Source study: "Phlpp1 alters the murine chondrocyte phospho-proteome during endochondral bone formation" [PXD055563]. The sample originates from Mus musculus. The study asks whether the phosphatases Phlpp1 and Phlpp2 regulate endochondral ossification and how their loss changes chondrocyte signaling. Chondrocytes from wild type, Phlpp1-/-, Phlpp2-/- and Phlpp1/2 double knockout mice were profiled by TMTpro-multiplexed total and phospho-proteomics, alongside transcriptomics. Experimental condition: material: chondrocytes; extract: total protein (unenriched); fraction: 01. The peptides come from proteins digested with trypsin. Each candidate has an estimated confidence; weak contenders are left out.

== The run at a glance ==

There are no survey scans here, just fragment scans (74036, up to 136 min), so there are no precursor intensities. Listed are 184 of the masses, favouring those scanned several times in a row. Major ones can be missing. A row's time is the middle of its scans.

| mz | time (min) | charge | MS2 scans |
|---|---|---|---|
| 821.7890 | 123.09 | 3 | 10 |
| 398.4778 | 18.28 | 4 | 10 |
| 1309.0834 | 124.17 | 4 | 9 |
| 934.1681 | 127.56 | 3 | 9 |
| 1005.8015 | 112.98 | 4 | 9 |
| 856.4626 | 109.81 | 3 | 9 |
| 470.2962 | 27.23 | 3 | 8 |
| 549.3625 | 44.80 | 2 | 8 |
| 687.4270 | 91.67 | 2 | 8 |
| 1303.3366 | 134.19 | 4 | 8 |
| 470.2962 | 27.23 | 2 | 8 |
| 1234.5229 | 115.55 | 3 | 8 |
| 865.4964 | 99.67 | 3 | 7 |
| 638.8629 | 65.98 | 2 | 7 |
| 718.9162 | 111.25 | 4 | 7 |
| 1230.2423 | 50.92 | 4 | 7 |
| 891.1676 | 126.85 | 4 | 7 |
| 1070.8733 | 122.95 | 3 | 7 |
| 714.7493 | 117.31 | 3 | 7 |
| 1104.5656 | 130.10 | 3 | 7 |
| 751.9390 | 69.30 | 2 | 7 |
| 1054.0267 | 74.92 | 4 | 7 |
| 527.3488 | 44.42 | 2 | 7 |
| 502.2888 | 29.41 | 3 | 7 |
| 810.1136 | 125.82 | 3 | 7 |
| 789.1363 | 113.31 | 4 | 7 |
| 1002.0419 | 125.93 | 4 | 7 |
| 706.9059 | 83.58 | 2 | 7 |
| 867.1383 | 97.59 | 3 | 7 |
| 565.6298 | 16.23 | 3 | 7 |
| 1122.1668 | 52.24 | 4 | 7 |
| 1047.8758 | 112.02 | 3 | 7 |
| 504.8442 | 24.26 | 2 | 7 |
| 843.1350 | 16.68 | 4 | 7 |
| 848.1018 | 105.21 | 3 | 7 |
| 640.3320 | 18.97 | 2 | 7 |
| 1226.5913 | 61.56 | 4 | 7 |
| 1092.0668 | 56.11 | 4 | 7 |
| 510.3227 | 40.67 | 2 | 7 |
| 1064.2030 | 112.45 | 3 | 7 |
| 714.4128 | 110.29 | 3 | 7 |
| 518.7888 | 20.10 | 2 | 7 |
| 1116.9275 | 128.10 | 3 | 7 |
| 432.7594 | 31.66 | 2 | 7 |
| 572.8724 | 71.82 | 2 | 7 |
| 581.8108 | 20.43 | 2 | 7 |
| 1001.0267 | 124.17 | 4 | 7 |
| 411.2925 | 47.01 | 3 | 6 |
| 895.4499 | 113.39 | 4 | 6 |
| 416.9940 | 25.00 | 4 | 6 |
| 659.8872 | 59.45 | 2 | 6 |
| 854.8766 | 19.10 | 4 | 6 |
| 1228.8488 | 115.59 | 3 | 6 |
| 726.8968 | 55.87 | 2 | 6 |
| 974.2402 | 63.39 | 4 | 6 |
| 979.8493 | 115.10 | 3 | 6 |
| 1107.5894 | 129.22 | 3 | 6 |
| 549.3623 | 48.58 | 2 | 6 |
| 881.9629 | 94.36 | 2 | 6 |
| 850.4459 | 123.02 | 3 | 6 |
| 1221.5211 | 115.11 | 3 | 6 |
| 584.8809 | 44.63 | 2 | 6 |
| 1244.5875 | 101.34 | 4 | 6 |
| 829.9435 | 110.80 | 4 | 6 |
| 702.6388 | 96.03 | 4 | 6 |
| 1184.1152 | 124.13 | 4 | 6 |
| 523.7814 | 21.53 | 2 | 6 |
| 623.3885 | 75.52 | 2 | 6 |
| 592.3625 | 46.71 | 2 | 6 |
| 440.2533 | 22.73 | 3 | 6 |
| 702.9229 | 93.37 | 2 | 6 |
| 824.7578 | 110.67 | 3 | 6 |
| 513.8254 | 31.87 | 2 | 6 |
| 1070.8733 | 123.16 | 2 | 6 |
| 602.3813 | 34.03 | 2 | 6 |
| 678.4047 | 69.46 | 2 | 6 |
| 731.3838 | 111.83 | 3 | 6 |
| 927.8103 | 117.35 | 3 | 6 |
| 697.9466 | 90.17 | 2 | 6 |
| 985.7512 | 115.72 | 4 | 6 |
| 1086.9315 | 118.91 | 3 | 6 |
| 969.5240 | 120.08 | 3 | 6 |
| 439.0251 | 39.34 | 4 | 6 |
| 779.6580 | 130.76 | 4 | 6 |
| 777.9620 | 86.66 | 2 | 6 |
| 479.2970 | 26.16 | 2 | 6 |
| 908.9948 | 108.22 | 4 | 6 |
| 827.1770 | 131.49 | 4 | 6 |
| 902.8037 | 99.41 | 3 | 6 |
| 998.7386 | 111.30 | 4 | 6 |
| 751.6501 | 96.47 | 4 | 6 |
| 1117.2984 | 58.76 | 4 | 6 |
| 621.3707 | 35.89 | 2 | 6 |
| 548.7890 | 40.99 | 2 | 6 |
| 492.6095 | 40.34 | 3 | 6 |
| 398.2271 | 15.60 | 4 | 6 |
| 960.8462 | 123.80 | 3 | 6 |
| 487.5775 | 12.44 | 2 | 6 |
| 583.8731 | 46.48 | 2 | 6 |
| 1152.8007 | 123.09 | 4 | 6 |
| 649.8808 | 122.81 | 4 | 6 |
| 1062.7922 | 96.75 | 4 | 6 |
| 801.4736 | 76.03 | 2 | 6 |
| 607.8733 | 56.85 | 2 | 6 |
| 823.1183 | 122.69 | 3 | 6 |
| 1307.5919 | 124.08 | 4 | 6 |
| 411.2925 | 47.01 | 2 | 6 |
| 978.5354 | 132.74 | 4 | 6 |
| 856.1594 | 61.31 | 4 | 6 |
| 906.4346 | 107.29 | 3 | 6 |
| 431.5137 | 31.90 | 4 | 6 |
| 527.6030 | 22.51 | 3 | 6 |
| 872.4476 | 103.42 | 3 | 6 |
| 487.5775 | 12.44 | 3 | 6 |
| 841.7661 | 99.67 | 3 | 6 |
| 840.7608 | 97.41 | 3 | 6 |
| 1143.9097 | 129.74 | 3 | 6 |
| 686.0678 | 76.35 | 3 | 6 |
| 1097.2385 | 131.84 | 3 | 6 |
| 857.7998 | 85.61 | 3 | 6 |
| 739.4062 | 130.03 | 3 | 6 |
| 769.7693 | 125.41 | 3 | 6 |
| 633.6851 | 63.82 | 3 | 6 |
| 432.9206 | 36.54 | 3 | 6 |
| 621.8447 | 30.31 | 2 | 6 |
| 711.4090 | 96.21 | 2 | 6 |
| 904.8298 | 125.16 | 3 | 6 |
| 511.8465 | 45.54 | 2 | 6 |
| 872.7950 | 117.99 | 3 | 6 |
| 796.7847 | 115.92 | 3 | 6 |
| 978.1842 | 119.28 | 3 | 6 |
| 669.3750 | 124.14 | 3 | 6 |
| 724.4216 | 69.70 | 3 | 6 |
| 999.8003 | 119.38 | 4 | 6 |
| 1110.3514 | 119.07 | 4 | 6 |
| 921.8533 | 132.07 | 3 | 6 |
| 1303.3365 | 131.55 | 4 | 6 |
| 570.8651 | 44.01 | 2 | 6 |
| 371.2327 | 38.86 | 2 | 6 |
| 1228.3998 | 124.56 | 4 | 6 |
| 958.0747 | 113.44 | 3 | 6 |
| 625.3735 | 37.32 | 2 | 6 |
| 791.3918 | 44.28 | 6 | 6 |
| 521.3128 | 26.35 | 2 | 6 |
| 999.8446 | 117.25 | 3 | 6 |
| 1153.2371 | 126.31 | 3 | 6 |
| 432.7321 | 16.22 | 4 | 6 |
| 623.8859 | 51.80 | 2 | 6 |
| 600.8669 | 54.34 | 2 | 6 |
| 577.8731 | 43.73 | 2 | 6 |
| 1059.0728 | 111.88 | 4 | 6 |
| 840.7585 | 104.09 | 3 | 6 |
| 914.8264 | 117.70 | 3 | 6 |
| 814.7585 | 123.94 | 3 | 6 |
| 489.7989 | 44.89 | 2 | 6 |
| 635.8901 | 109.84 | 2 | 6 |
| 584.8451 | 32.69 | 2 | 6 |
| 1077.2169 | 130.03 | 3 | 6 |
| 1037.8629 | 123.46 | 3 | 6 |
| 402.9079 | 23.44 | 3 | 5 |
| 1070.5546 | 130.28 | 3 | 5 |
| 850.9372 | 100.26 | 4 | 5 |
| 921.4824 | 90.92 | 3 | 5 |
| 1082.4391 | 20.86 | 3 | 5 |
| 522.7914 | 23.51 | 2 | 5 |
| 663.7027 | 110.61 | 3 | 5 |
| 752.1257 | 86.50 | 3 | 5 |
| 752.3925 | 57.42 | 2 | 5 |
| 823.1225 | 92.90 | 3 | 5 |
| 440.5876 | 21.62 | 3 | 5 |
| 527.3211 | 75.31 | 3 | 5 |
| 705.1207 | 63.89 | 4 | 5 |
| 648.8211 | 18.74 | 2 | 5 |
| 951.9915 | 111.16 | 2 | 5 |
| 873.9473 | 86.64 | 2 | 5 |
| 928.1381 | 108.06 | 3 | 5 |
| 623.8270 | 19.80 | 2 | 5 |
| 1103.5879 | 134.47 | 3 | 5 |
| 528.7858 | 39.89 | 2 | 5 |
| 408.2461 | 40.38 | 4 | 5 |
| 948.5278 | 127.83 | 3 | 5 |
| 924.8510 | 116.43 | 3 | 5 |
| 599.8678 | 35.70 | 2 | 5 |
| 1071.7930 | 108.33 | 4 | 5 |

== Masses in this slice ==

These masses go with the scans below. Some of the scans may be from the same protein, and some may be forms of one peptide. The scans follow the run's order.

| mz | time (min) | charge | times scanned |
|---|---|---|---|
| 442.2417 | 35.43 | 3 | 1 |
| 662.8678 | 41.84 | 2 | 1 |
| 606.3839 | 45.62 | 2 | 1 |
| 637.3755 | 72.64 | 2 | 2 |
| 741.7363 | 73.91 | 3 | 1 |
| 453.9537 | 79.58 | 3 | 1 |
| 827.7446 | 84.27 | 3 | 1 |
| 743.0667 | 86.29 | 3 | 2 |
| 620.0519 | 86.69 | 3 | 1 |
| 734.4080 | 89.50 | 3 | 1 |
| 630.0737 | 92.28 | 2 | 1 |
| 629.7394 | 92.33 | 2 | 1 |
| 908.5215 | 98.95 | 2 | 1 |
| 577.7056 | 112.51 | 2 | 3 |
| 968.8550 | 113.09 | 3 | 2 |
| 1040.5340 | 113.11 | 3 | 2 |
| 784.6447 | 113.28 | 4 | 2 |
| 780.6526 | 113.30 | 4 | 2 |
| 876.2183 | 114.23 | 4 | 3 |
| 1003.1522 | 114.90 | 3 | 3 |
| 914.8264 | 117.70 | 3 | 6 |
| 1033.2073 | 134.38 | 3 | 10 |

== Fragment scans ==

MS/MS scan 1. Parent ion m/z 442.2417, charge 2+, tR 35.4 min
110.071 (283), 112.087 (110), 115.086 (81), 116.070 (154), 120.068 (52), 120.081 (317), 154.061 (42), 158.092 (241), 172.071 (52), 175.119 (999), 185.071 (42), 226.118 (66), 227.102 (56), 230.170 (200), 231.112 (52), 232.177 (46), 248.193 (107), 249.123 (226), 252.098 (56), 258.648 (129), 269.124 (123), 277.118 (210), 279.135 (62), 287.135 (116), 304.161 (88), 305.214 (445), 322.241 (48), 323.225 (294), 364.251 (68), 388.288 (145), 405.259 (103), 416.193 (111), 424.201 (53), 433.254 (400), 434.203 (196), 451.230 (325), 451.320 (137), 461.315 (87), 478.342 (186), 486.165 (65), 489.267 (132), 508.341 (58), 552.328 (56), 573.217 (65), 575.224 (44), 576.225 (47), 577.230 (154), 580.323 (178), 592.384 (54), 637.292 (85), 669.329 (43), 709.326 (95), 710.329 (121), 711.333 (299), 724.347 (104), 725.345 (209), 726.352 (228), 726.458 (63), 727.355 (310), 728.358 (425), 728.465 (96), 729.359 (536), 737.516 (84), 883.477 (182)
First choice: none found

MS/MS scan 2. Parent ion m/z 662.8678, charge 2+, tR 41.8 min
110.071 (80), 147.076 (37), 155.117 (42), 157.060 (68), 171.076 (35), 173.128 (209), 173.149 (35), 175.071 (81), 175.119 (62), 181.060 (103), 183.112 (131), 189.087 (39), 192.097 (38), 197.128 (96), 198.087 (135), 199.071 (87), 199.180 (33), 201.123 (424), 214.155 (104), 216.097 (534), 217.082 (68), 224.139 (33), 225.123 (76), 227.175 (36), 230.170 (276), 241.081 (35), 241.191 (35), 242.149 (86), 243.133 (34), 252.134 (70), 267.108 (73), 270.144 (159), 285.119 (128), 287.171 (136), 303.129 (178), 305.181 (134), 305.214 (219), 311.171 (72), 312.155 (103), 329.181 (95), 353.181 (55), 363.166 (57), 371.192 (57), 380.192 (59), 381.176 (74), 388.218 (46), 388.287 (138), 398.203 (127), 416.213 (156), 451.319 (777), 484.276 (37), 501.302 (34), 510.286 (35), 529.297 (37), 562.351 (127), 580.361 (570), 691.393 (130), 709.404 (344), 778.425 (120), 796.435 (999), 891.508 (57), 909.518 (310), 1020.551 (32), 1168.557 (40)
First choice: LSSQLSEEK(tmtpro)
Match confidence: 0.99
Next best: none in contention
Protein: Protein LYRIC (Mtdh, Q80WJ7)
Fragment ions:
* 451.319 = y1
* 580.361 = y2
* 709.404 = y3
* 796.435 = y4
* 909.518 = y5
* 201.123 = b2
* 416.213 = b4
* 529.297 = b5
* 562.351 = y2-H2O
* 691.393 = y3-H2O
* 778.425 = y4-H2O
* 891.508 = y5-H2O
* 1020.551 = y6-NH3
* 510.286 = y6-H2O^2+
* 183.112 = b2-H2O
* 270.144 = b3-H2O
* 398.203 = b4-H2O
* 173.128 = a2
* 388.218 = a4
* 501.302 = a5
* 147.076 = int(SS-CO)
* 157.060 = int(SS-H2O)
* 175.071 = int(SS)
* 189.087 = int(SE-CO)
* 198.087 = int(SQ-H2O)
* 199.071 = int(SE-H2O)
* 214.155 = int(QL-CO)
* 216.097 = int(SQ)
* 217.082 = int(SE)
* 242.149 = int(QL)
* 285.119 = int(SSQ-H2O)
* 303.129 = int(SSQ)
* 311.171 = int(SQL-H2O)
* 329.181 = int(SQL)
* 305.214 = tag ion

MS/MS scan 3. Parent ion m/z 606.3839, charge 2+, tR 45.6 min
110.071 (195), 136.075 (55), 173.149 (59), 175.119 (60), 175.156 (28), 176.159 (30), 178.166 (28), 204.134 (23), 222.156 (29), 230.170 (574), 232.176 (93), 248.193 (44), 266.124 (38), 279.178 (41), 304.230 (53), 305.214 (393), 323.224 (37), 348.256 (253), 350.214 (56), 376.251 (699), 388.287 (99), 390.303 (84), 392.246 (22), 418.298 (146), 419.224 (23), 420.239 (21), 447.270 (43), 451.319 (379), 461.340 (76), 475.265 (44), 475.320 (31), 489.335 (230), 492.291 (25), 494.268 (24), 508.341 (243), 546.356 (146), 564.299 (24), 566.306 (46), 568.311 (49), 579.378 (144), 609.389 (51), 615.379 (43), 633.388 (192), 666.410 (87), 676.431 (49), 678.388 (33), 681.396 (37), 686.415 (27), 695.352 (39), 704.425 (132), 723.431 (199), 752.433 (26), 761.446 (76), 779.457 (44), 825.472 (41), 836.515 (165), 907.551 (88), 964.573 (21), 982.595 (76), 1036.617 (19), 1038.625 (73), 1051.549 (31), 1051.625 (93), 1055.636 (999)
First choice: (tmtpro)-ALGSAGK(tmtpro)
Match confidence: 0.99
Next best: none in contention
Protein: Neogenin (Neo1, P97798)
Fragment ions:
* 451.319 = y1
* 508.341 = y2
* 579.378 = y3
* 666.410 = y4
* 723.431 = y5
* 836.515 = y6
* 376.251 = b1
* 489.335 = b2
* 546.356 = b3
* 633.388 = b4
* 704.425 = b5
* 761.446 = b6
* 615.379 = b4-H2O
* 686.415 = b5-H2O
* 348.256 = a1
* 461.340 = a2
* 676.431 = a5
* 305.214 = tag ion

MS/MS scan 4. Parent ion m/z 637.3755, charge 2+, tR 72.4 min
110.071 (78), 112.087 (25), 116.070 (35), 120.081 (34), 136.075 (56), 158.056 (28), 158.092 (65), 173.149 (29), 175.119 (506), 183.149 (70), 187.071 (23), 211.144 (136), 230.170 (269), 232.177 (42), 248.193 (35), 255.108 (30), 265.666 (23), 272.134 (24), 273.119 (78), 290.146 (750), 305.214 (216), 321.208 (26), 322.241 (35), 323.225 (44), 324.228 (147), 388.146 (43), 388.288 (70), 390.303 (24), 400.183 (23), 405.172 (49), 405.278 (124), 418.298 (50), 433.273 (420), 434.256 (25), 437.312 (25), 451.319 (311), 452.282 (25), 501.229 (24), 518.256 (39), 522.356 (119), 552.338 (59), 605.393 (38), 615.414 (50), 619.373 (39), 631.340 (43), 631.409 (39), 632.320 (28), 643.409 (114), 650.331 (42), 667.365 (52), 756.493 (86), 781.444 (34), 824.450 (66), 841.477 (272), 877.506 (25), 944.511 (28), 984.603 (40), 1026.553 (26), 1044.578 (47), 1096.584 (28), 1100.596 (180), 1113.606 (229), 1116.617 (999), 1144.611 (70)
First choice: (tmtpro)-QPLLLDDR
Match confidence: 0.99
Next best: none in contention
Protein: Neogenin (Neo1, P97798)
Fragment ions:
* 175.119 = y1
* 290.146 = y2
* 405.172 = y3
* 518.256 = y4
* 631.340 = y5
* 841.477 = y7
* 433.273 = b1
* 643.409 = b3
* 756.493 = b4
* 984.603 = b6
* 158.092 = y1-NH3
* 272.134 = y2-H2O
* 273.119 = y2-NH3
* 388.146 = y3-NH3
* 501.229 = y4-NH3
* 824.450 = y7-NH3
* 405.278 = a1
* 615.414 = a3
* 183.149 = int(PL-CO)
* 211.144 = int(PL)
* 324.228 = int(PLL)
* 437.312 = int(PLLL)
* 552.338 = int(PLLLD)
* 667.365 = int(PLLLDD)
* 112.087 = imm. R-NH3
* 305.214 = tag ion

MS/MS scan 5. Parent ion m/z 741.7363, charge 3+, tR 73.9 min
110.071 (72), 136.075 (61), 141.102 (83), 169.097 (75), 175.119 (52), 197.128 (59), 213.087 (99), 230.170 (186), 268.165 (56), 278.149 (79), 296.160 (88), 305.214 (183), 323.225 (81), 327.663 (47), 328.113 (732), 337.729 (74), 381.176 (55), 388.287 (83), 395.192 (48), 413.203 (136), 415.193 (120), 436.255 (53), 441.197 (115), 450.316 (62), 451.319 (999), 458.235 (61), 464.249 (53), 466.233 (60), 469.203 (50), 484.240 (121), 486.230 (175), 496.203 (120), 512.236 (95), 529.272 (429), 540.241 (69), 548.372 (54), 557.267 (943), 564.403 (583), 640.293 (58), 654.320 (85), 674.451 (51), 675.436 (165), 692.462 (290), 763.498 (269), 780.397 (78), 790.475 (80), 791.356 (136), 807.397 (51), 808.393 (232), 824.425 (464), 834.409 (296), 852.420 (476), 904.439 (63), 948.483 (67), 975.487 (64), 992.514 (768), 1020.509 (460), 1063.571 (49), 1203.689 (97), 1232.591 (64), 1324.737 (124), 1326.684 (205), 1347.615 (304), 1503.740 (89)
First choice: REEAAPPTPAPDDLAQLK(tmtpro)
Match confidence: 0.99
Next best: none in contention
Protein: Protein LYRIC (Mtdh, Q80WJ7)
Fragment ions:
* 451.319 = y1
* 564.403 = y2
* 692.462 = y3
* 763.498 = y4
* 1203.689 = y8
* 415.193 = b3
* 486.230 = b4
* 557.267 = b5
* 654.320 = b6
* 327.663 = b6^2+
* 852.420 = b8
* 1020.509 = b10
* 1232.591 = b12
* 1347.615 = b13
* 674.451 = y3-H2O
* 675.436 = y3-NH3
* 469.203 = b4-NH3
* 540.241 = b5-NH3
* 834.409 = b8-H2O
* 466.233 = b9-H2O^2+
* 458.235 = a4
* 529.272 = a5
* 824.425 = a8
* 992.514 = a10
* 141.102 = int(AP-CO)
* 169.097 = int(AP)
* 213.087 = int(PD)
* 278.149 = int(PPT-H2O)
* 296.160 = int(PPT)
* 328.113 = int(PDD)
* 381.176 = int(PAPD)
* 441.197 = int(PDDL)
* 464.249 = int(PPTPA)
* 496.203 = int(PAPDD)
* 512.236 = int(PDDLA)
* 640.293 = int(PDDLAQ)
* 305.214 = tag ion

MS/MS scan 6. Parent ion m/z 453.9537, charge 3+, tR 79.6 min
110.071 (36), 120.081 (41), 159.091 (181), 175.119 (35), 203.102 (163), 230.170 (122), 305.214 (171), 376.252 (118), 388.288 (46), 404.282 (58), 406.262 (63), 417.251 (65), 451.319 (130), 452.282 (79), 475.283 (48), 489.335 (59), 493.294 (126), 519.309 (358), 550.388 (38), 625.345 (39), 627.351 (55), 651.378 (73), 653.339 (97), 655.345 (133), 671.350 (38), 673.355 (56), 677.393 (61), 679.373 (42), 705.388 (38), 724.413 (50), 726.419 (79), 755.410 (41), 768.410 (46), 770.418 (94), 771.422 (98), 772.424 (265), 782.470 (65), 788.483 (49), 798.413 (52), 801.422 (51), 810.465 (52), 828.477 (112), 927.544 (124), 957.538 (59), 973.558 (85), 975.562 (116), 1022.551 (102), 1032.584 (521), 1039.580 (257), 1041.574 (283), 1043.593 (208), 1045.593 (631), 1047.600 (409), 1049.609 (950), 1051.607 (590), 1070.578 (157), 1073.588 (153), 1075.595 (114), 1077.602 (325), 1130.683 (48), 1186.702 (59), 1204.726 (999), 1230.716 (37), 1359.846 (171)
First choice: (tmtpro)-AILGEVK(tmtpro) + a sodium ion in place of a proton (+21.982 Da) (site open)
Match confidence: 0.35
Next best: (tmtpro)-ALFSSVK(tmtpro) (0.05)
Protein: Elongation factor 1-gamma (Eef1g, Q9D8N0), if the peptide is right
Fragment ions for the leading candidate:
* 451.319 = y1
* 550.388 = y2
* 376.252 = b1
* 489.335 = b2
* 810.465 = b5
* 782.470 = a5
* 1359.846 = parent
* 305.214 = tag ion

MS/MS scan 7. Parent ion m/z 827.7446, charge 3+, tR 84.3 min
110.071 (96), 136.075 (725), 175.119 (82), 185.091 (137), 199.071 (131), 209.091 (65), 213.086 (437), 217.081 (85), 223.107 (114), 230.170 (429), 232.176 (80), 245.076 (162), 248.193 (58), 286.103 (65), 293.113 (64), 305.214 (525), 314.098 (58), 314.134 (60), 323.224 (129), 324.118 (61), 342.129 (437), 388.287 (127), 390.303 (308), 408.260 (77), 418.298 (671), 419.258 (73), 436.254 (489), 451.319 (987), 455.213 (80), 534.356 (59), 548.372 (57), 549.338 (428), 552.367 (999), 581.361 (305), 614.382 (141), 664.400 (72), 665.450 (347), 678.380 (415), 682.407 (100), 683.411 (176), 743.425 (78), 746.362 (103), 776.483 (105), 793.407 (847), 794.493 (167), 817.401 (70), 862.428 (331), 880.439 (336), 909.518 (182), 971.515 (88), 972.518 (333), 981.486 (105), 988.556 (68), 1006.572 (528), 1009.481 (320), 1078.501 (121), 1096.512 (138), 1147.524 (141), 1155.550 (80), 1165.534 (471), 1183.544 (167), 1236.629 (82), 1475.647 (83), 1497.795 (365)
First choice: (tmtpro)-MLEDSESSYEPDELTK(tmtpro)
Match confidence: 0.99
Next best: none in contention
Protein: Neogenin (Neo1, P97798)
Fragment ions:
* 451.319 = y1
* 552.367 = y2
* 665.450 = y3
* 794.493 = y4
* 909.518 = y5
* 1006.572 = y6
* 436.254 = b1
* 549.338 = b2
* 678.380 = b3
* 793.407 = b4
* 880.439 = b5
* 1009.481 = b6
* 1096.512 = b7
* 1183.544 = b8
* 1475.647 = b10
* 534.356 = y2-H2O
* 776.483 = y4-H2O
* 988.556 = y6-H2O
* 862.428 = b5-H2O
* 1078.501 = b7-H2O
* 1165.534 = b8-H2O
* 408.260 = a1
* 981.486 = a6
* 1155.550 = a8
* 185.091 = int(PD-CO)
* 199.071 = int(SE-H2O)
* 213.086 = int(PD)
* 217.081 = int(SE)
* 245.076 = int(ED)
* 293.113 = int(YE)
* 324.118 = int(EPD-H2O)
* 342.129 = int(EPD)
* 455.213 = int(PDEL)
* 136.075 = imm. Y
* 305.214 = tag ion

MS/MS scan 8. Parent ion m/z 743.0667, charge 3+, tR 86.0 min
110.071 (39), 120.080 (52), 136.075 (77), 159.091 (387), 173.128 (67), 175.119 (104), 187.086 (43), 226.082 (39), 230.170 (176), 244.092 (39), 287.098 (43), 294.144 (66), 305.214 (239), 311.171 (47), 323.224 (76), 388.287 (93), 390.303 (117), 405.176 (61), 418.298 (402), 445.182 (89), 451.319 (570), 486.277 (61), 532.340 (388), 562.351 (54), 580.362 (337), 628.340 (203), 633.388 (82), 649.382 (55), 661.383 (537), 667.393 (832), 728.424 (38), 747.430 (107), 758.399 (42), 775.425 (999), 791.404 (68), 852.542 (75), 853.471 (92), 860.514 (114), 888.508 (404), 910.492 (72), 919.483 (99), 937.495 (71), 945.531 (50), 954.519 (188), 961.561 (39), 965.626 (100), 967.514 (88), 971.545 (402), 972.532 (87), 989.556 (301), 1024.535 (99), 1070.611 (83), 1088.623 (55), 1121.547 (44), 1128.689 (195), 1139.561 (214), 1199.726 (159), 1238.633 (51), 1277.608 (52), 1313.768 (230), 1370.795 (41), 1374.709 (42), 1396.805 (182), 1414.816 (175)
First choice: (tmtpro)-LNENLTVN(deam)GGGWSEK(tmtpro)
Match confidence: 0.99
Next best: none in contention
Protein: Protein LYRIC (Mtdh, Q80WJ7)
Fragment ions:
* 451.319 = y1
* 580.362 = y2
* 667.393 = y3
* 853.471 = y4
* 910.492 = y5
* 967.514 = y6
* 1024.535 = y7
* 1139.561 = y8
* 1238.633 = y9
* 418.298 = b1
* 532.340 = b2
* 661.383 = b3
* 775.425 = b4
* 888.508 = b5
* 989.556 = b6
* 1088.623 = b7
* 1374.709 = b11
* 562.351 = y2-H2O
* 649.382 = y3-H2O
* 1121.547 = y8-H2O
* 758.399 = b4-NH3
* 971.545 = b6-H2O
* 972.532 = b6-NH3
* 1070.611 = b7-H2O
* 390.303 = a1
* 633.388 = a3
* 747.430 = a4
* 860.514 = a5
* 961.561 = a6
* 226.082 = int(NE-H2O)
* 244.092 = int(NE)
* 287.098 = int(N(deam)GGG)
* 159.091 = imm. W
* 305.214 = tag ion

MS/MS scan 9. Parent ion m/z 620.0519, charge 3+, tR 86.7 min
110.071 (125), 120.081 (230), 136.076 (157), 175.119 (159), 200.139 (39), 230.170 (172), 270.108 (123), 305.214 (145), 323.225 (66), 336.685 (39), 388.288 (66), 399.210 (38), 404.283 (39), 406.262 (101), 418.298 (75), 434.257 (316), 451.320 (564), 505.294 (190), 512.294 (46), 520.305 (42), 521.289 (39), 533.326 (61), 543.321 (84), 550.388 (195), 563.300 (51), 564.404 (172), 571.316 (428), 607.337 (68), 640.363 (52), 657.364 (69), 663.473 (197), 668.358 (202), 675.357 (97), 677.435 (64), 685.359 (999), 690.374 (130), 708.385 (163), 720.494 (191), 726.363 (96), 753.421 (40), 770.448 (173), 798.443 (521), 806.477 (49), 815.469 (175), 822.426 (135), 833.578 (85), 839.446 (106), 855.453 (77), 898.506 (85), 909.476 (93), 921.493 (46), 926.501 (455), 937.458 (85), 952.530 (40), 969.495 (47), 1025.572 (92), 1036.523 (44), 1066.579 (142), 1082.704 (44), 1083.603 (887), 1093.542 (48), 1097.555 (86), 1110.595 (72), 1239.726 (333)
First choice: (tmtpro)-EHNLQVLGLVK(tmtpro)
Match confidence: 0.99
Next best: none in contention
Protein: Neogenin (Neo1, P97798)
Fragment ions:
* 451.320 = y1
* 550.388 = y2
* 663.473 = y3
* 720.494 = y4
* 833.578 = y5
* 434.257 = b1
* 571.316 = b2
* 685.359 = b3
* 798.443 = b4
* 926.501 = b5
* 1025.572 = b6
* 909.476 = b5-NH3
* 406.262 = a1
* 543.321 = a2
* 657.364 = a3
* 770.448 = a4
* 898.506 = a5
* 110.071 = imm. H
* 305.214 = tag ion

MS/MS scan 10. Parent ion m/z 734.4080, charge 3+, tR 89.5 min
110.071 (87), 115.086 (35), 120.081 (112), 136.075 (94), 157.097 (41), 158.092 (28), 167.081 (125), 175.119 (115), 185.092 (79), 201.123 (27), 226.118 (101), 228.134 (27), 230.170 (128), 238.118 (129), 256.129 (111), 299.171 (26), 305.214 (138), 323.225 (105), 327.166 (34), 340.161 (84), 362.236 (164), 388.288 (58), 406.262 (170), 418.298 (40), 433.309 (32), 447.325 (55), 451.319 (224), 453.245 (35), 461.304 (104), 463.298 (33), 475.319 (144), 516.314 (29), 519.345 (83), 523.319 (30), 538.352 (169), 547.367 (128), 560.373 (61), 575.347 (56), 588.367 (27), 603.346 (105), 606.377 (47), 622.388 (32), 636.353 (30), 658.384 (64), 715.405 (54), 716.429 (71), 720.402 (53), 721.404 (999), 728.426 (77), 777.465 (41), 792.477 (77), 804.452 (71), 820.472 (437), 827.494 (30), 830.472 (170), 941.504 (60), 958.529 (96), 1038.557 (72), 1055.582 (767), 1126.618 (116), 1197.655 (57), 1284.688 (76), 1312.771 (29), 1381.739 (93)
First choice: (tmtpro)-TLSDVPSAAPQNLSLEVR
Match confidence: 0.99
Next best: none in contention
Protein: Neogenin (Neo1, P97798)
Fragment ions:
* 175.119 = y1
* 516.314 = y4
* 603.346 = y5
* 716.429 = y6
* 830.472 = y7
* 958.529 = y8
* 1055.582 = y9
* 1126.618 = y10
* 1197.655 = y11
* 1284.688 = y12
* 1381.739 = y13
* 406.262 = b1
* 519.345 = b2
* 606.377 = b3
* 721.404 = b4
* 820.472 = b5
* 158.092 = y1-NH3
* 941.504 = y8-NH3
* 1038.557 = y9-NH3
* 588.367 = b3-H2O
* 792.477 = a5
* 157.097 = int(PS-CO)
* 167.081 = int(PS-H2O)
* 185.092 = int(PS)
* 201.123 = int(LS)
* 226.118 = int(PQ)
* 228.134 = int(NL)
* 238.118 = int(PSA-H2O)
* 256.129 = int(PSA)
* 327.166 = int(PSAA)
* 340.161 = int(PQN)
* 453.245 = int(PQNL)
* 305.214 = tag ion

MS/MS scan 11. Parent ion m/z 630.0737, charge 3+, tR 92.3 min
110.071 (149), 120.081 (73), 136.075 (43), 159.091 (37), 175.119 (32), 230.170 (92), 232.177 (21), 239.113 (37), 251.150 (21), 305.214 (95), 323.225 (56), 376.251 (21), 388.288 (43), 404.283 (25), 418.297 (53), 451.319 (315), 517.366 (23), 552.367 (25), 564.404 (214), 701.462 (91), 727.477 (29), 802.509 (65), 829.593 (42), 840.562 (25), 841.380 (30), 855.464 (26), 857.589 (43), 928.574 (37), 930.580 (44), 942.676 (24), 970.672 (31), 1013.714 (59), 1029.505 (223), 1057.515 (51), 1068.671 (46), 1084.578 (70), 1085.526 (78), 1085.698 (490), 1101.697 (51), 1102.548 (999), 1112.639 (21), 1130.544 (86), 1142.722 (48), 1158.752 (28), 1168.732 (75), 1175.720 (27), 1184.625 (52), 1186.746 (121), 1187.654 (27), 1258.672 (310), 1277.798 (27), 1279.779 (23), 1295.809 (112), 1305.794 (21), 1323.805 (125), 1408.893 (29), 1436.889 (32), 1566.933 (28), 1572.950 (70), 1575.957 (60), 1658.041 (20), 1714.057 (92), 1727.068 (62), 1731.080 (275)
First choice: (tmtpro)-RILGLLDTHLK(tmtpro) via the M+1 peak
Match confidence: 0.99
Next best: none in contention
Protein: Elongation factor 1-gamma (Eef1g, Q9D8N0)
Fragment ions:
* 451.319 = y1
* 564.404 = y2
* 701.462 = y3
* 802.509 = y4
* 857.589 = b5
* 970.672 = b6
* 1085.698 = b7
* 1186.746 = b8
* 1323.805 = b9
* 1436.889 = b10
* 1295.809 = y9-H2O
* 1408.893 = y10-H2O
* 727.477 = b4-NH3
* 840.562 = b5-NH3
* 1068.671 = b7-NH3
* 1168.732 = b8-H2O
* 1305.794 = b9-H2O
* 829.593 = a5
* 942.676 = a6
* 1158.752 = a8
* 110.071 = imm. H
* 305.214 = tag ion

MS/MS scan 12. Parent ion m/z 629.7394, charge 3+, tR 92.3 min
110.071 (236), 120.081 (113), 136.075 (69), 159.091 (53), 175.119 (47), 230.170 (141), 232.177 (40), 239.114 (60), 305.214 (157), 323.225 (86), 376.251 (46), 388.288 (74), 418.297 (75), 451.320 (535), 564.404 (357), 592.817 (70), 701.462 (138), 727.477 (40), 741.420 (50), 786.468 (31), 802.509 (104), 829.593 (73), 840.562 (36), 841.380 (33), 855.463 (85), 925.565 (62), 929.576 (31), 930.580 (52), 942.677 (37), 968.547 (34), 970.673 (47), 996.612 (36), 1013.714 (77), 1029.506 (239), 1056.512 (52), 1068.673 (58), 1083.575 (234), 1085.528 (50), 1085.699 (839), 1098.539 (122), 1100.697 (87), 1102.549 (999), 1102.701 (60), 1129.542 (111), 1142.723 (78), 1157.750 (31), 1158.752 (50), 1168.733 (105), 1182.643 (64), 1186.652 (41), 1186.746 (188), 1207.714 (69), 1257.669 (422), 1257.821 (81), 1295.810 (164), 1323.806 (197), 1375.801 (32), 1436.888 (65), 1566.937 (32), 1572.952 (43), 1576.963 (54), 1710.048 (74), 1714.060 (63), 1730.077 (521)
First choice: (tmtpro)-RILGLLDTHLK(tmtpro)
Match confidence: 0.99
Next best: none in contention
Protein: Elongation factor 1-gamma (Eef1g, Q9D8N0)
Fragment ions:
* 451.320 = y1
* 564.404 = y2
* 701.462 = y3
* 802.509 = y4
* 970.673 = b6
* 1085.699 = b7
* 1186.746 = b8
* 1323.806 = b9
* 1436.888 = b10
* 1295.810 = y9-H2O
* 727.477 = b4-NH3
* 840.562 = b5-NH3
* 1068.673 = b7-NH3
* 1168.733 = b8-H2O
* 942.677 = a6
* 1158.752 = a8
* 110.071 = imm. H
* 305.214 = tag ion

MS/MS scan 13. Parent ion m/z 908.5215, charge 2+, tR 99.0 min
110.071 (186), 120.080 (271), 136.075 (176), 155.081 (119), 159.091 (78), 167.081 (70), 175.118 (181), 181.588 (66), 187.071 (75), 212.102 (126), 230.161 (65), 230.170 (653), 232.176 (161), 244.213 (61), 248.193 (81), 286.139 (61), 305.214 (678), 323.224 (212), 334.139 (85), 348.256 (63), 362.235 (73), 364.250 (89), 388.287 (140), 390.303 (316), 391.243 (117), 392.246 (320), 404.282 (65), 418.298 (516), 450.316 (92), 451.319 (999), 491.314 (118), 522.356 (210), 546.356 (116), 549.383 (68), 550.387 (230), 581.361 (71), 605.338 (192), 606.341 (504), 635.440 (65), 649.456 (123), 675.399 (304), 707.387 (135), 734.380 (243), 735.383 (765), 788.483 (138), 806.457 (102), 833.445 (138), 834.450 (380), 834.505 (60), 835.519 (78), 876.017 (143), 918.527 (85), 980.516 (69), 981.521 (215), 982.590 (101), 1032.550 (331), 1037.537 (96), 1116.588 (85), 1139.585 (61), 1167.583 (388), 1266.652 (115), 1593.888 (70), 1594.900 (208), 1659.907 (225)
First choice: (tmtpro)-SVDEVFGEVVK(tmtpro)
Match confidence: 0.99
Next best: none in contention
Protein: UMP-CMP kinase (Cmpk1, Q9DBP5)
Fragment ions:
* 451.319 = y1
* 550.387 = y2
* 649.456 = y3
* 835.519 = y5
* 982.590 = y6
* 392.246 = b1
* 491.314 = b2
* 606.341 = b3
* 735.383 = b4
* 834.450 = b5
* 981.521 = b6
* 1167.583 = b8
* 1266.652 = b9
* 364.250 = a1
* 707.387 = a4
* 806.457 = a5
* 1139.585 = a8
* 286.139 = int(GEV)
* 334.139 = int(FGE)
* 120.080 = imm. F
* 305.214 = tag ion

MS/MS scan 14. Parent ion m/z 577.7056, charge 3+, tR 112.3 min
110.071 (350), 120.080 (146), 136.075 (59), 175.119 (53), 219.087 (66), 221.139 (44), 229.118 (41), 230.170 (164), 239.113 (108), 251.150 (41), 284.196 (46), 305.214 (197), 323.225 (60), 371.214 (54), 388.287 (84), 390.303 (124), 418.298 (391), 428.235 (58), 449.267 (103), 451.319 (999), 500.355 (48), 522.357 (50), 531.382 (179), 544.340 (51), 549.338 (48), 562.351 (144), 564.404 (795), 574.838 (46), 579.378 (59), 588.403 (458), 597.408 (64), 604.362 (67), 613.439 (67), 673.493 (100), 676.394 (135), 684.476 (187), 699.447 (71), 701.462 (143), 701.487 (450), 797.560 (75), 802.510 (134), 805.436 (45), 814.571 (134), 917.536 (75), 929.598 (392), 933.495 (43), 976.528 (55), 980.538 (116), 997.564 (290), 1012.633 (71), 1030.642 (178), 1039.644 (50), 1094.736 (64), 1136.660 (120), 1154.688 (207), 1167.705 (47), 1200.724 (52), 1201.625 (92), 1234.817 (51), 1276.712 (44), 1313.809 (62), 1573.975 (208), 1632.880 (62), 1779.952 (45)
Relative to scan 12, this peptide measures about 156.10 Da lighter. Recurring here: scan 12's y1, y2, y3 and y4. Shifted by that mass: scan 12's b6 to 814.571 (b5 here), b7 to 929.598 (b6 here), b8 to 1030.642 (b7 here), b9 to 1167.705 (b8 here).
First choice: (tmtpro)-ILGLLDTHLK(tmtpro)
Match confidence: 0.99
Next best: none in contention
Protein: Elongation factor 1-gamma (Eef1g, Q9D8N0)
Fragment ions:
* 451.319 = y1
* 564.404 = y2
* 701.462 = y3
* 802.510 = y4
* 917.536 = y5
* 1200.724 = y8
* 1313.809 = y9
* 418.298 = b1
* 531.382 = b2
* 588.403 = b3
* 701.487 = b4
* 814.571 = b5
* 929.598 = b6
* 1030.642 = b7
* 1167.705 = b8
* 1012.633 = b7-H2O
* 390.303 = a1
* 673.493 = a4
* 229.118 = int(LD)
* 239.113 = int(TH)
* 251.150 = int(HL)
* 284.196 = int(LGL)
* 110.071 = imm. H
* 305.214 = tag ion

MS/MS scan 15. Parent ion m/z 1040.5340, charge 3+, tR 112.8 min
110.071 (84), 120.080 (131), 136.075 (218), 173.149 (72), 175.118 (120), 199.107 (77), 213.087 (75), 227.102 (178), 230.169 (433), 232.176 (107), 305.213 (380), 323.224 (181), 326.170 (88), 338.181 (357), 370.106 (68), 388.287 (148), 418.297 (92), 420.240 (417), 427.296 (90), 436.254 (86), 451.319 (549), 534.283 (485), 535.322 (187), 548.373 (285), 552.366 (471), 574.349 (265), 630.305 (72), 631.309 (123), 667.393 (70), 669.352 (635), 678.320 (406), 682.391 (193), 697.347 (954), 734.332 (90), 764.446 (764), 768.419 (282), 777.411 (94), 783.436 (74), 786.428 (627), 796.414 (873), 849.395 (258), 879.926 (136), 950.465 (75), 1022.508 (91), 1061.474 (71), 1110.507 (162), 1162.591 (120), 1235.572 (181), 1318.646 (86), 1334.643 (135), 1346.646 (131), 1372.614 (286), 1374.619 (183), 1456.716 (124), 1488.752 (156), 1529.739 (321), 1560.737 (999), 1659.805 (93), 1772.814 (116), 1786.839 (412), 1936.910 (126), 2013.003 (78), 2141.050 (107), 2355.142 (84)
First choice: (tmtpro)-DNYVPEVSALDQEIIEVDPDTK(tmtpro) plus a sodium ion in place of a proton (+21.982 Da), site not determined
Match confidence: 0.90
Next best: none in contention
Protein: Small ribosomal subunit protein eS17 (Rps17, P63276)
Fragment ions:
* 451.319 = y1
* 552.366 = y2
* 667.393 = y3
* 764.446 = y4
* 1162.591 = y18^2+
* 420.240 = b1
* 534.283 = b2
* 697.347 = b3
* 796.414 = b4
* 1022.508 = b6
* 1529.739 = b11
* 1786.839 = b13
* 2013.003 = b15
* 669.352 = a3
* 768.419 = a4
* 199.107 = int(PE-CO)
* 213.087 = int(DP)
* 227.102 = int(PE)
* 326.170 = int(VPE)
* 136.075 = imm. Y
* 305.213 = tag ion

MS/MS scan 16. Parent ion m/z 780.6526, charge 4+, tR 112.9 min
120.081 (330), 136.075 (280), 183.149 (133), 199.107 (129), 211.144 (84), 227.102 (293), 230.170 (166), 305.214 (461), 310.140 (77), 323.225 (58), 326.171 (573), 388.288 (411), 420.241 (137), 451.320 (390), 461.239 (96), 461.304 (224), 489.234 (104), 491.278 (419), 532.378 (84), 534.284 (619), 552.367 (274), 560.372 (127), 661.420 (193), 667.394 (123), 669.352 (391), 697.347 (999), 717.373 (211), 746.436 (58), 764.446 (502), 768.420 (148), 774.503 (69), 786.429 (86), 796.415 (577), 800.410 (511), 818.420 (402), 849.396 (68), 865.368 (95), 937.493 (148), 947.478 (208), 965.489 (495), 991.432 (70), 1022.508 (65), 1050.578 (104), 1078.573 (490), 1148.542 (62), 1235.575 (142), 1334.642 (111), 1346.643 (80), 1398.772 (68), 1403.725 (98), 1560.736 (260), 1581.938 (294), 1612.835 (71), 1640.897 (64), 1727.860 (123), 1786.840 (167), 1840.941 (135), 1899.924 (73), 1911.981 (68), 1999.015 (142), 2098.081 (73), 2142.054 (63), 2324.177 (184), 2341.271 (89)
First choice: no peptide assigned

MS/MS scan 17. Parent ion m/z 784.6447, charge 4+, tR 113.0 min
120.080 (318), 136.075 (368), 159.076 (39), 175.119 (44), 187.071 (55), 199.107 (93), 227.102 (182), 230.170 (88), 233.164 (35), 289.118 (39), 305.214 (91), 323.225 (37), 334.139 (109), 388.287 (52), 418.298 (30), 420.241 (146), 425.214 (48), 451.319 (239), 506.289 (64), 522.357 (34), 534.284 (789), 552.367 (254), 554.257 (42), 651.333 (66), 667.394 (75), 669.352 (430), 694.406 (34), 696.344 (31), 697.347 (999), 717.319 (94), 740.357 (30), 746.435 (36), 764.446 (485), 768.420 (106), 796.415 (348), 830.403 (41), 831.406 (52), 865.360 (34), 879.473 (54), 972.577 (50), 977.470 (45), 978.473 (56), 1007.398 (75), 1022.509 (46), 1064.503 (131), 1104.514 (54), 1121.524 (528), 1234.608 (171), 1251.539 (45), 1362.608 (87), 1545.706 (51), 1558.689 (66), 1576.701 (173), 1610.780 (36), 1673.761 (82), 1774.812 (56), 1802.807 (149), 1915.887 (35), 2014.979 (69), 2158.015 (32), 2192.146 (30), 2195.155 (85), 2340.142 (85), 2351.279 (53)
Compared with scan 15, the neutral mass is about 15.97 Da heavier. The peaks in common include that scan's b2, b3, b4, b6, y1, y2, y3 and y4. Shifted by that mass: that scan's b11 to 1545.706, b13 to 1802.807.
First choice: (tmtpro)-DNYVPEVSALDQEIIEVDPDTK(tmtpro) plus a calcium ion in place of two protons (+37.947 Da), site not determined
Match confidence: 0.90
Next best: none in contention
Protein: Small ribosomal subunit protein eS17 (Rps17, P63276)
Fragment ions:
* 451.319 = y1
* 552.367 = y2
* 667.394 = y3
* 764.446 = y4
* 879.473 = y5
* 2014.979 = y15
* 2340.142 = y18
* 420.241 = b1
* 534.284 = b2
* 697.347 = b3
* 796.415 = b4
* 1022.509 = b6
* 1545.706 = b11
* 1673.761 = b12
* 1802.807 = b13
* 1915.887 = b14
* 2158.015 = b16
* 746.435 = y4-H2O
* 506.289 = a2
* 669.352 = a3
* 768.420 = a4
* 1774.812 = a13
* 159.076 = int(SA)
* 199.107 = int(PE-CO)
* 227.102 = int(PE)
* 136.075 = imm. Y
* 305.214 = tag ion

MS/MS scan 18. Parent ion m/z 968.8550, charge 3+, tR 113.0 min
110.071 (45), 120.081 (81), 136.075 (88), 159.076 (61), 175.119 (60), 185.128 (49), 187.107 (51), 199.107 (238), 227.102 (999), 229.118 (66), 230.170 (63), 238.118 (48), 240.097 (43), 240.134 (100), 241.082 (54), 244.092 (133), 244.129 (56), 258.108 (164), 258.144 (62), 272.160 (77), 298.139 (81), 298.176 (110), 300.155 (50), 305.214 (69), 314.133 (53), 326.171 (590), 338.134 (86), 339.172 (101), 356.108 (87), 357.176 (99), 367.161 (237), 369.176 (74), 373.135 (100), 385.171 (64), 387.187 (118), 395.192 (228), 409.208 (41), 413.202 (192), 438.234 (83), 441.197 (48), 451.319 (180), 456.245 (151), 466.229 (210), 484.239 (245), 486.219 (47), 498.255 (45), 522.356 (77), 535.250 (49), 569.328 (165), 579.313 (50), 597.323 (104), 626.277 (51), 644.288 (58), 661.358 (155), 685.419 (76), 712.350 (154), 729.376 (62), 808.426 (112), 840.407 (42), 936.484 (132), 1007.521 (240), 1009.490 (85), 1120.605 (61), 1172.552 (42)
First choice: (tmtpro)-NNQFQALLQYADPVNAQYAK(tmtpro)
Match confidence: 0.90
Next best: none in contention
Protein: Polypyrimidine tract-binding protein 3 (Ptbp3, G3UXA6)
Fragment ions:
* 451.319 = y1
* 522.356 = y2
* 685.419 = y3
* 661.358 = b3
* 808.426 = b4
* 936.484 = b5
* 1007.521 = b6
* 1120.605 = b7
* 120.081 = imm. F
* 136.075 = imm. Y
* 305.214 = tag ion

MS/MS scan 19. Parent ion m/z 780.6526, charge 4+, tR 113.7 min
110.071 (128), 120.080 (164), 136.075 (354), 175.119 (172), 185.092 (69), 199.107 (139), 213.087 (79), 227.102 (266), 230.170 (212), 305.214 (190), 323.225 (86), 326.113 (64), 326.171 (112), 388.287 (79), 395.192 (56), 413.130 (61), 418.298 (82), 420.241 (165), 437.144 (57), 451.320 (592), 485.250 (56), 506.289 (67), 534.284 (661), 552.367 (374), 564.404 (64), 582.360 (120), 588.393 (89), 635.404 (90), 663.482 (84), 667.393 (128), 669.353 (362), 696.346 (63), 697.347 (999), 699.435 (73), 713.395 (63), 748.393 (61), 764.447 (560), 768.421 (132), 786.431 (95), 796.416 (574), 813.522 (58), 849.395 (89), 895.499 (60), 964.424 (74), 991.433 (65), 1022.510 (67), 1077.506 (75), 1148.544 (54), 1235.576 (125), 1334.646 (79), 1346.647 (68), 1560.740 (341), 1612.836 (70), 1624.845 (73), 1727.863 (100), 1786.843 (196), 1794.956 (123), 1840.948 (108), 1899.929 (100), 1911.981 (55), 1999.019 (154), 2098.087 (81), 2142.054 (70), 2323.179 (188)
The same neutral mass as scan 15, in a different charge state. A modification may sit on another residue here, which would move the fragments between the two sites. The peaks in common include scan 15's b3, b4, b6, b13, y1, y2, y3 and y4.
First choice: (tmtpro)-DNYVPEVSALDQEIIEVDPDTK(tmtpro) plus a sodium ion in place of a proton (+21.982 Da), site not determined
Match confidence: 0.90
Next best: none in contention
Protein: Small ribosomal subunit protein eS17 (Rps17, P63276)
Fragment ions:
* 451.320 = y1
* 552.367 = y2
* 667.393 = y3
* 764.447 = y4
* 1612.836 = y11
* 1727.863 = y12
* 1840.948 = y13
* 1911.981 = y14
* 1999.019 = y15
* 2098.087 = y16
* 420.241 = b1
* 534.284 = b2
* 697.347 = b3
* 796.416 = b4
* 1022.510 = b6
* 1786.843 = b13
* 1899.929 = b14
* 2142.054 = b16
* 506.289 = a2
* 669.353 = a3
* 768.421 = a4
* 185.092 = int(DP-CO)
* 199.107 = int(PE-CO)
* 213.087 = int(DP)
* 227.102 = int(PE)
* 326.171 = int(VPE)
* 136.075 = imm. Y
* 305.214 = tag ion

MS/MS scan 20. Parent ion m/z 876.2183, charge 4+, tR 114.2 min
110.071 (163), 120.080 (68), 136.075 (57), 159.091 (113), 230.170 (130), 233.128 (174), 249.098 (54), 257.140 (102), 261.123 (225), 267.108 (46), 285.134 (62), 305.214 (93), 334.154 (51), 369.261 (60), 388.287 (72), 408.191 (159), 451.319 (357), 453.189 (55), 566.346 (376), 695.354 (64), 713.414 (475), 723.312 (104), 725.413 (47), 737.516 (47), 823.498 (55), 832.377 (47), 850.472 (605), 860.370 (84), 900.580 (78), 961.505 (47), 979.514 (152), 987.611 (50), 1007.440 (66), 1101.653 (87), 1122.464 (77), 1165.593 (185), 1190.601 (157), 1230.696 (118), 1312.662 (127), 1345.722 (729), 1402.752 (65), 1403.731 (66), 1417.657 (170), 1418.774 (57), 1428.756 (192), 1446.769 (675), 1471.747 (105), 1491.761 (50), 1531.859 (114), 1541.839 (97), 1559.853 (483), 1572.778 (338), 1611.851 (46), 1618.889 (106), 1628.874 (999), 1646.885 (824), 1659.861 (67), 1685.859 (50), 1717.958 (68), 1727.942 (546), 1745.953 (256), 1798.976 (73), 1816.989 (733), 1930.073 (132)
First choice: (tmtpro)-K(tmtpro)YSNEDTLSVALPYFWEHFDK(tmtpro)
Match confidence: 0.99
Next best: none in contention
Protein: Elongation factor 1-gamma (Eef1g, Q9D8N0)
Fragment ions:
* 451.319 = y1
* 566.346 = y2
* 713.414 = y3
* 850.472 = y4
* 979.514 = y5
* 1165.593 = y6
* 1312.662 = y7
* 1572.778 = y9
* 1685.859 = y10
* 737.516 = b1
* 369.261 = b1^2+
* 900.580 = b2
* 987.611 = b3
* 1101.653 = b4
* 1230.696 = b5
* 1345.722 = b6
* 1446.769 = b7
* 1559.853 = b8
* 1646.885 = b9
* 1745.953 = b10
* 1816.989 = b11
* 1930.073 = b12
* 961.505 = y5-H2O
* 1428.756 = b7-H2O
* 1541.839 = b8-H2O
* 1628.874 = b9-H2O
* 1727.942 = b10-H2O
* 1798.976 = b11-H2O
* 1418.774 = a7
* 1531.859 = a8
* 1618.889 = a9
* 1717.958 = a10
* 233.128 = int(PY-CO)
* 249.098 = int(EH-H2O)
* 257.140 = int(HF-CO)
* 261.123 = int(PY)
* 267.108 = int(EH)
* 285.134 = int(HF)
* 334.154 = int(FW)
* 408.191 = int(PYF)
* 453.189 = int(WEH)
* 723.312 = int(PYFWE)
* 860.370 = int(PYFWEH)
* 110.071 = imm. H
* 120.080 = imm. F
* 136.075 = imm. Y
* 159.091 = imm. W
* 305.214 = tag ion

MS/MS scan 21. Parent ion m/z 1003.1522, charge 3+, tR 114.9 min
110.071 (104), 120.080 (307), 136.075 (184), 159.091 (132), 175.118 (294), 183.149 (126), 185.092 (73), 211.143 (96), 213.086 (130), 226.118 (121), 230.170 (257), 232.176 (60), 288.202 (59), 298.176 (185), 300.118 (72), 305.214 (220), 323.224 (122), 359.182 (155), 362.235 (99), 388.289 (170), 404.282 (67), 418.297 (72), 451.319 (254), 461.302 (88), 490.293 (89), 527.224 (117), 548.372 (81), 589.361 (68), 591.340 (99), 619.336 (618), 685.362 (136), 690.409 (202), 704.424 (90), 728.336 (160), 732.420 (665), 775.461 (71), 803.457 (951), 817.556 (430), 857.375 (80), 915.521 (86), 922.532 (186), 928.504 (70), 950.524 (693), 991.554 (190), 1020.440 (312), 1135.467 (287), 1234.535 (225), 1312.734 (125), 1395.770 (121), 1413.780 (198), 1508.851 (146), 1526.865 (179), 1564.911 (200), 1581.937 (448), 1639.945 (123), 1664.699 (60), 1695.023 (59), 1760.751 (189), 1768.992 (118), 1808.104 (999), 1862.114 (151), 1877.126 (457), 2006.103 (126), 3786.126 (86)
First choice: (tmtpro)-GQELAFPLSPDWQVDYESYTW(ox)R
Match confidence: 0.70
Next best: none in contention
Protein: Elongation factor 1-gamma (Eef1g, Q9D8N0), if the peptide is right
Fragment ions:
* 175.118 = y1
* 728.336 = y5
* 857.375 = y6
* 1020.440 = y7
* 1135.467 = y8
* 1234.535 = y9
* 1760.751 = y13
* 362.235 = b1
* 490.293 = b2
* 619.336 = b3
* 732.420 = b4
* 803.457 = b5
* 950.524 = b6
* 359.182 = y2-H2O
* 591.340 = a3
* 704.424 = a4
* 775.461 = a5
* 922.532 = a6
* 183.149 = int(PL-CO)
* 185.092 = int(SP)
* 211.143 = int(PL)
* 213.086 = int(PD)
* 298.176 = int(PLS)
* 300.118 = int(SPD)
* 527.224 = int(PDWQ)
* 120.080 = imm. F
* 136.075 = imm. Y
* 159.091 = imm. W
* 305.214 = tag ion

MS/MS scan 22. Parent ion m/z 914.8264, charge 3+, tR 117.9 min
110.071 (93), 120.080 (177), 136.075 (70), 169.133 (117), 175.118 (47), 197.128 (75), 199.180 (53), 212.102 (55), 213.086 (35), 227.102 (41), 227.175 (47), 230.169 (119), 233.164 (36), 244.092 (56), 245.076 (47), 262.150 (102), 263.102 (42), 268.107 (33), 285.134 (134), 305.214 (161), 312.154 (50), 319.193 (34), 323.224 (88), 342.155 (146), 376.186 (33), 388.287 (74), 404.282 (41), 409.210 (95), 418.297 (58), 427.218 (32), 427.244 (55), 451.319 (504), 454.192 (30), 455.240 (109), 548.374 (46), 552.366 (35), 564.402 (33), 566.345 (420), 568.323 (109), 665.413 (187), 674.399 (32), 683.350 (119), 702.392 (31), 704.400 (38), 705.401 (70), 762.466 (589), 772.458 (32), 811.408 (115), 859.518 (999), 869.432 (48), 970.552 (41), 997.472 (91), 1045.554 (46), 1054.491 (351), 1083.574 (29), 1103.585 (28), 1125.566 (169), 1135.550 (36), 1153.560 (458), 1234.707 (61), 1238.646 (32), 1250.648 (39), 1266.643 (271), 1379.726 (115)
First choice: FHGILDQGEGVLIIFDEPPVDK(tmtpro)
Match confidence: 0.99
Next best: none in contention
Protein: 26S proteasome non-ATPase regulatory subunit 11 (Psmd11, Q8BG32)
Fragment ions:
* 451.319 = y1
* 566.345 = y2
* 665.413 = y3
* 762.466 = y4
* 859.518 = y5
* 1103.585 = y7
* 1250.648 = y8
* 285.134 = b2
* 342.155 = b3
* 455.240 = b4
* 568.323 = b5
* 683.350 = b6
* 811.408 = b7
* 997.472 = b9
* 1054.491 = b10
* 1153.560 = b11
* 1266.643 = b12
* 1379.726 = b13
* 970.552 = y6-H2O
* 1135.550 = b11-H2O
* 427.244 = a4
* 1125.566 = a11
* 1238.646 = a12
* 169.133 = int(PV-CO)
* 197.128 = int(PV)
* 199.180 = int(IL-CO)
* 227.102 = int(EP)
* 227.175 = int(IL)
* 244.092 = int(DQ)
* 245.076 = int(DE)
* 263.102 = int(FD)
* 312.154 = int(PVD)
* 376.186 = int(IFD)
* 409.210 = int(PPVD)
* 110.071 = imm. H
* 120.080 = imm. F
* 305.214 = tag ion

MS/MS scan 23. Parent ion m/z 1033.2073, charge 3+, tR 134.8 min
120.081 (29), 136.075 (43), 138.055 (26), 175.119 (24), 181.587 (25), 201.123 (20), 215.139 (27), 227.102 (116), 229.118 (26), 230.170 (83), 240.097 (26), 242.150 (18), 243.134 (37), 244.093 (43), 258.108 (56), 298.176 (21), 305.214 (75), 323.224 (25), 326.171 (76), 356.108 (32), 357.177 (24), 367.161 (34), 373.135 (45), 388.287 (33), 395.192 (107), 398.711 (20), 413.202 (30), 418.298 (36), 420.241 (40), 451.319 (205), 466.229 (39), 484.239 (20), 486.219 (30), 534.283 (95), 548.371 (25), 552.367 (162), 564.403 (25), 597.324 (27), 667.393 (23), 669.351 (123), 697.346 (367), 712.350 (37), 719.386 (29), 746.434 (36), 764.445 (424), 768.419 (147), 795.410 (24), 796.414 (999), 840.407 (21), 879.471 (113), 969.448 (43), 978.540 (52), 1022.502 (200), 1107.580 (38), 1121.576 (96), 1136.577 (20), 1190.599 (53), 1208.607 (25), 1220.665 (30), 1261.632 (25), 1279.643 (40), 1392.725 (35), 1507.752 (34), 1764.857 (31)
Relative to scan 15, the neutral mass is about 21.98 Da lighter. Shared peaks include scan 15's b2, b3, b4, b6, y1, y2, y3 and y4. Shifted by that mass: scan 15's b11 to 1507.752, b13 to 1764.857.
First choice: (tmtpro)-DNYVPEVSALDQEIIEVDPDTK(tmtpro)
Match confidence: 0.99
Next best: none in contention
Protein: Small ribosomal subunit protein eS17 (Rps17, P63276)
Fragment ions:
* 451.319 = y1
* 552.367 = y2
* 667.393 = y3
* 764.445 = y4
* 879.471 = y5
* 978.540 = y6
* 1107.580 = y7
* 1220.665 = y8
* 420.241 = b1
* 534.283 = b2
* 697.346 = b3
* 796.414 = b4
* 1022.502 = b6
* 1121.576 = b7
* 1208.607 = b8
* 1279.643 = b9
* 1392.725 = b10
* 1507.752 = b11
* 1764.857 = b13
* 746.434 = y4-H2O
* 1190.599 = b8-H2O
* 1261.632 = b9-H2O
* 669.351 = a3
* 768.419 = a4
* 201.123 = int(EV-CO)
* 215.139 = int(EI-CO)
* 227.102 = int(PE)
* 229.118 = int(EV)
* 240.097 = int(QE-H2O)
* 243.134 = int(EI)
* 244.093 = int(DQ)
* 258.108 = int(QE)
* 326.171 = int(VPE)
* 357.177 = int(LDQ)
* 373.135 = int(DQE)
* 413.202 = int(PEVS)
* 484.239 = int(PEVSA)
* 486.219 = int(LDQE)
* 597.324 = int(PEVSAL)
* 136.075 = imm. Y
* 305.214 = tag ion

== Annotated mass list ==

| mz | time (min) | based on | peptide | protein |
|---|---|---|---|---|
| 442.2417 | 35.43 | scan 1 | no label | - |
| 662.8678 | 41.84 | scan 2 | LSSQLSEEK(tmtpro) | Mtdh |
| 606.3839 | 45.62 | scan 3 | (tmtpro)-ALGSAGK(tmtpro) | Neo1 |
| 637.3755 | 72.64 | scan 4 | (tmtpro)-QPLLLDDR | Neo1 |
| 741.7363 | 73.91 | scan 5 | REEAAPPTPAPDDLAQLK(tmtpro) | Mtdh |
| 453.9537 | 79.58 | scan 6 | (tmtpro)-AILGEVK(tmtpro) and a sodium ion in place of a proton (+21.982 Da), position not fixed by the fragments (only a guess) | Eef1g, if the peptide is right |
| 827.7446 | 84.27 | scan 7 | (tmtpro)-MLEDSESSYEPDELTK(tmtpro) | Neo1 |
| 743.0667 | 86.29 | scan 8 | (tmtpro)-LNENLTVN(deam)GGGWSEK(tmtpro) | Mtdh |
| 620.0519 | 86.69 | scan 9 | (tmtpro)-EHNLQVLGLVK(tmtpro) | Neo1 |
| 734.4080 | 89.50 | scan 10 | (tmtpro)-TLSDVPSAAPQNLSLEVR | Neo1 |
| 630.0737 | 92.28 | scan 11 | (tmtpro)-RILGLLDTHLK(tmtpro) via the M+1 peak | Eef1g |
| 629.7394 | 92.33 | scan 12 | (tmtpro)-RILGLLDTHLK(tmtpro) | Eef1g |
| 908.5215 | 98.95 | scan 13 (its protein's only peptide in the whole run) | (tmtpro)-SVDEVFGEVVK(tmtpro) | Cmpk1 (rests on one peptide) |
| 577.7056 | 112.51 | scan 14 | (tmtpro)-ILGLLDTHLK(tmtpro) | Eef1g |
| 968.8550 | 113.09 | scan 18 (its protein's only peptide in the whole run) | (tmtpro)-NNQFQALLQYADPVNAQYAK(tmtpro) | Ptbp3 (rests on one peptide) |
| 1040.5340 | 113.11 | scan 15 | (tmtpro)-DNYVPEVSALDQEIIEVDPDTK(tmtpro) + a sodium ion in place of a proton (+21.982 Da) (site open) | Rps17 |
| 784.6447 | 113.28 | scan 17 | (tmtpro)-DNYVPEVSALDQEIIEVDPDTK(tmtpro) with a calcium ion in place of two protons (+37.947 Da); the site is not settled | Rps17 |
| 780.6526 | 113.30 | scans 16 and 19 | (tmtpro)-DNYVPEVSALDQEIIEVDPDTK(tmtpro) with a sodium ion in place of a proton (+21.982 Da) (unlocalised) | Rps17 |
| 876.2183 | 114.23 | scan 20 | (tmtpro)-K(tmtpro)YSNEDTLSVALPYFWEHFDK(tmtpro) | Eef1g |
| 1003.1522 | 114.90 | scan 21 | (tmtpro)-GQELAFPLSPDWQVDYESYTW(ox)R (uncertain) | Eef1g, if the peptide is right |
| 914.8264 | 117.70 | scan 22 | FHGILDQGEGVLIIFDEPPVDK(tmtpro) | Psmd11 |
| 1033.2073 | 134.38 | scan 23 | (tmtpro)-DNYVPEVSALDQEIIEVDPDTK(tmtpro) | Rps17 |

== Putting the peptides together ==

- Scans 2, 5 and 8: 3 peptides of Protein LYRIC (Mtdh, Q80WJ7). These scans cover residues 89-106, 274-288 and 292-300 of its 579 residues.
- Scans 3, 4, 7, 9 and 10: 5 peptides of Neogenin (Neo1, P97798). These scans cover residues 201-208, 403-413, 659-676, 1096-1102 and 1459-1474 of its 1492 residues.
- Scans 11, 12, 14 and 20: 3 peptides of Elongation factor 1-gamma (Eef1g, Q9D8N0). These scans cover residues 137-147 and 296-316 of its 437 residues. Scans 6 and 21 may belong here too.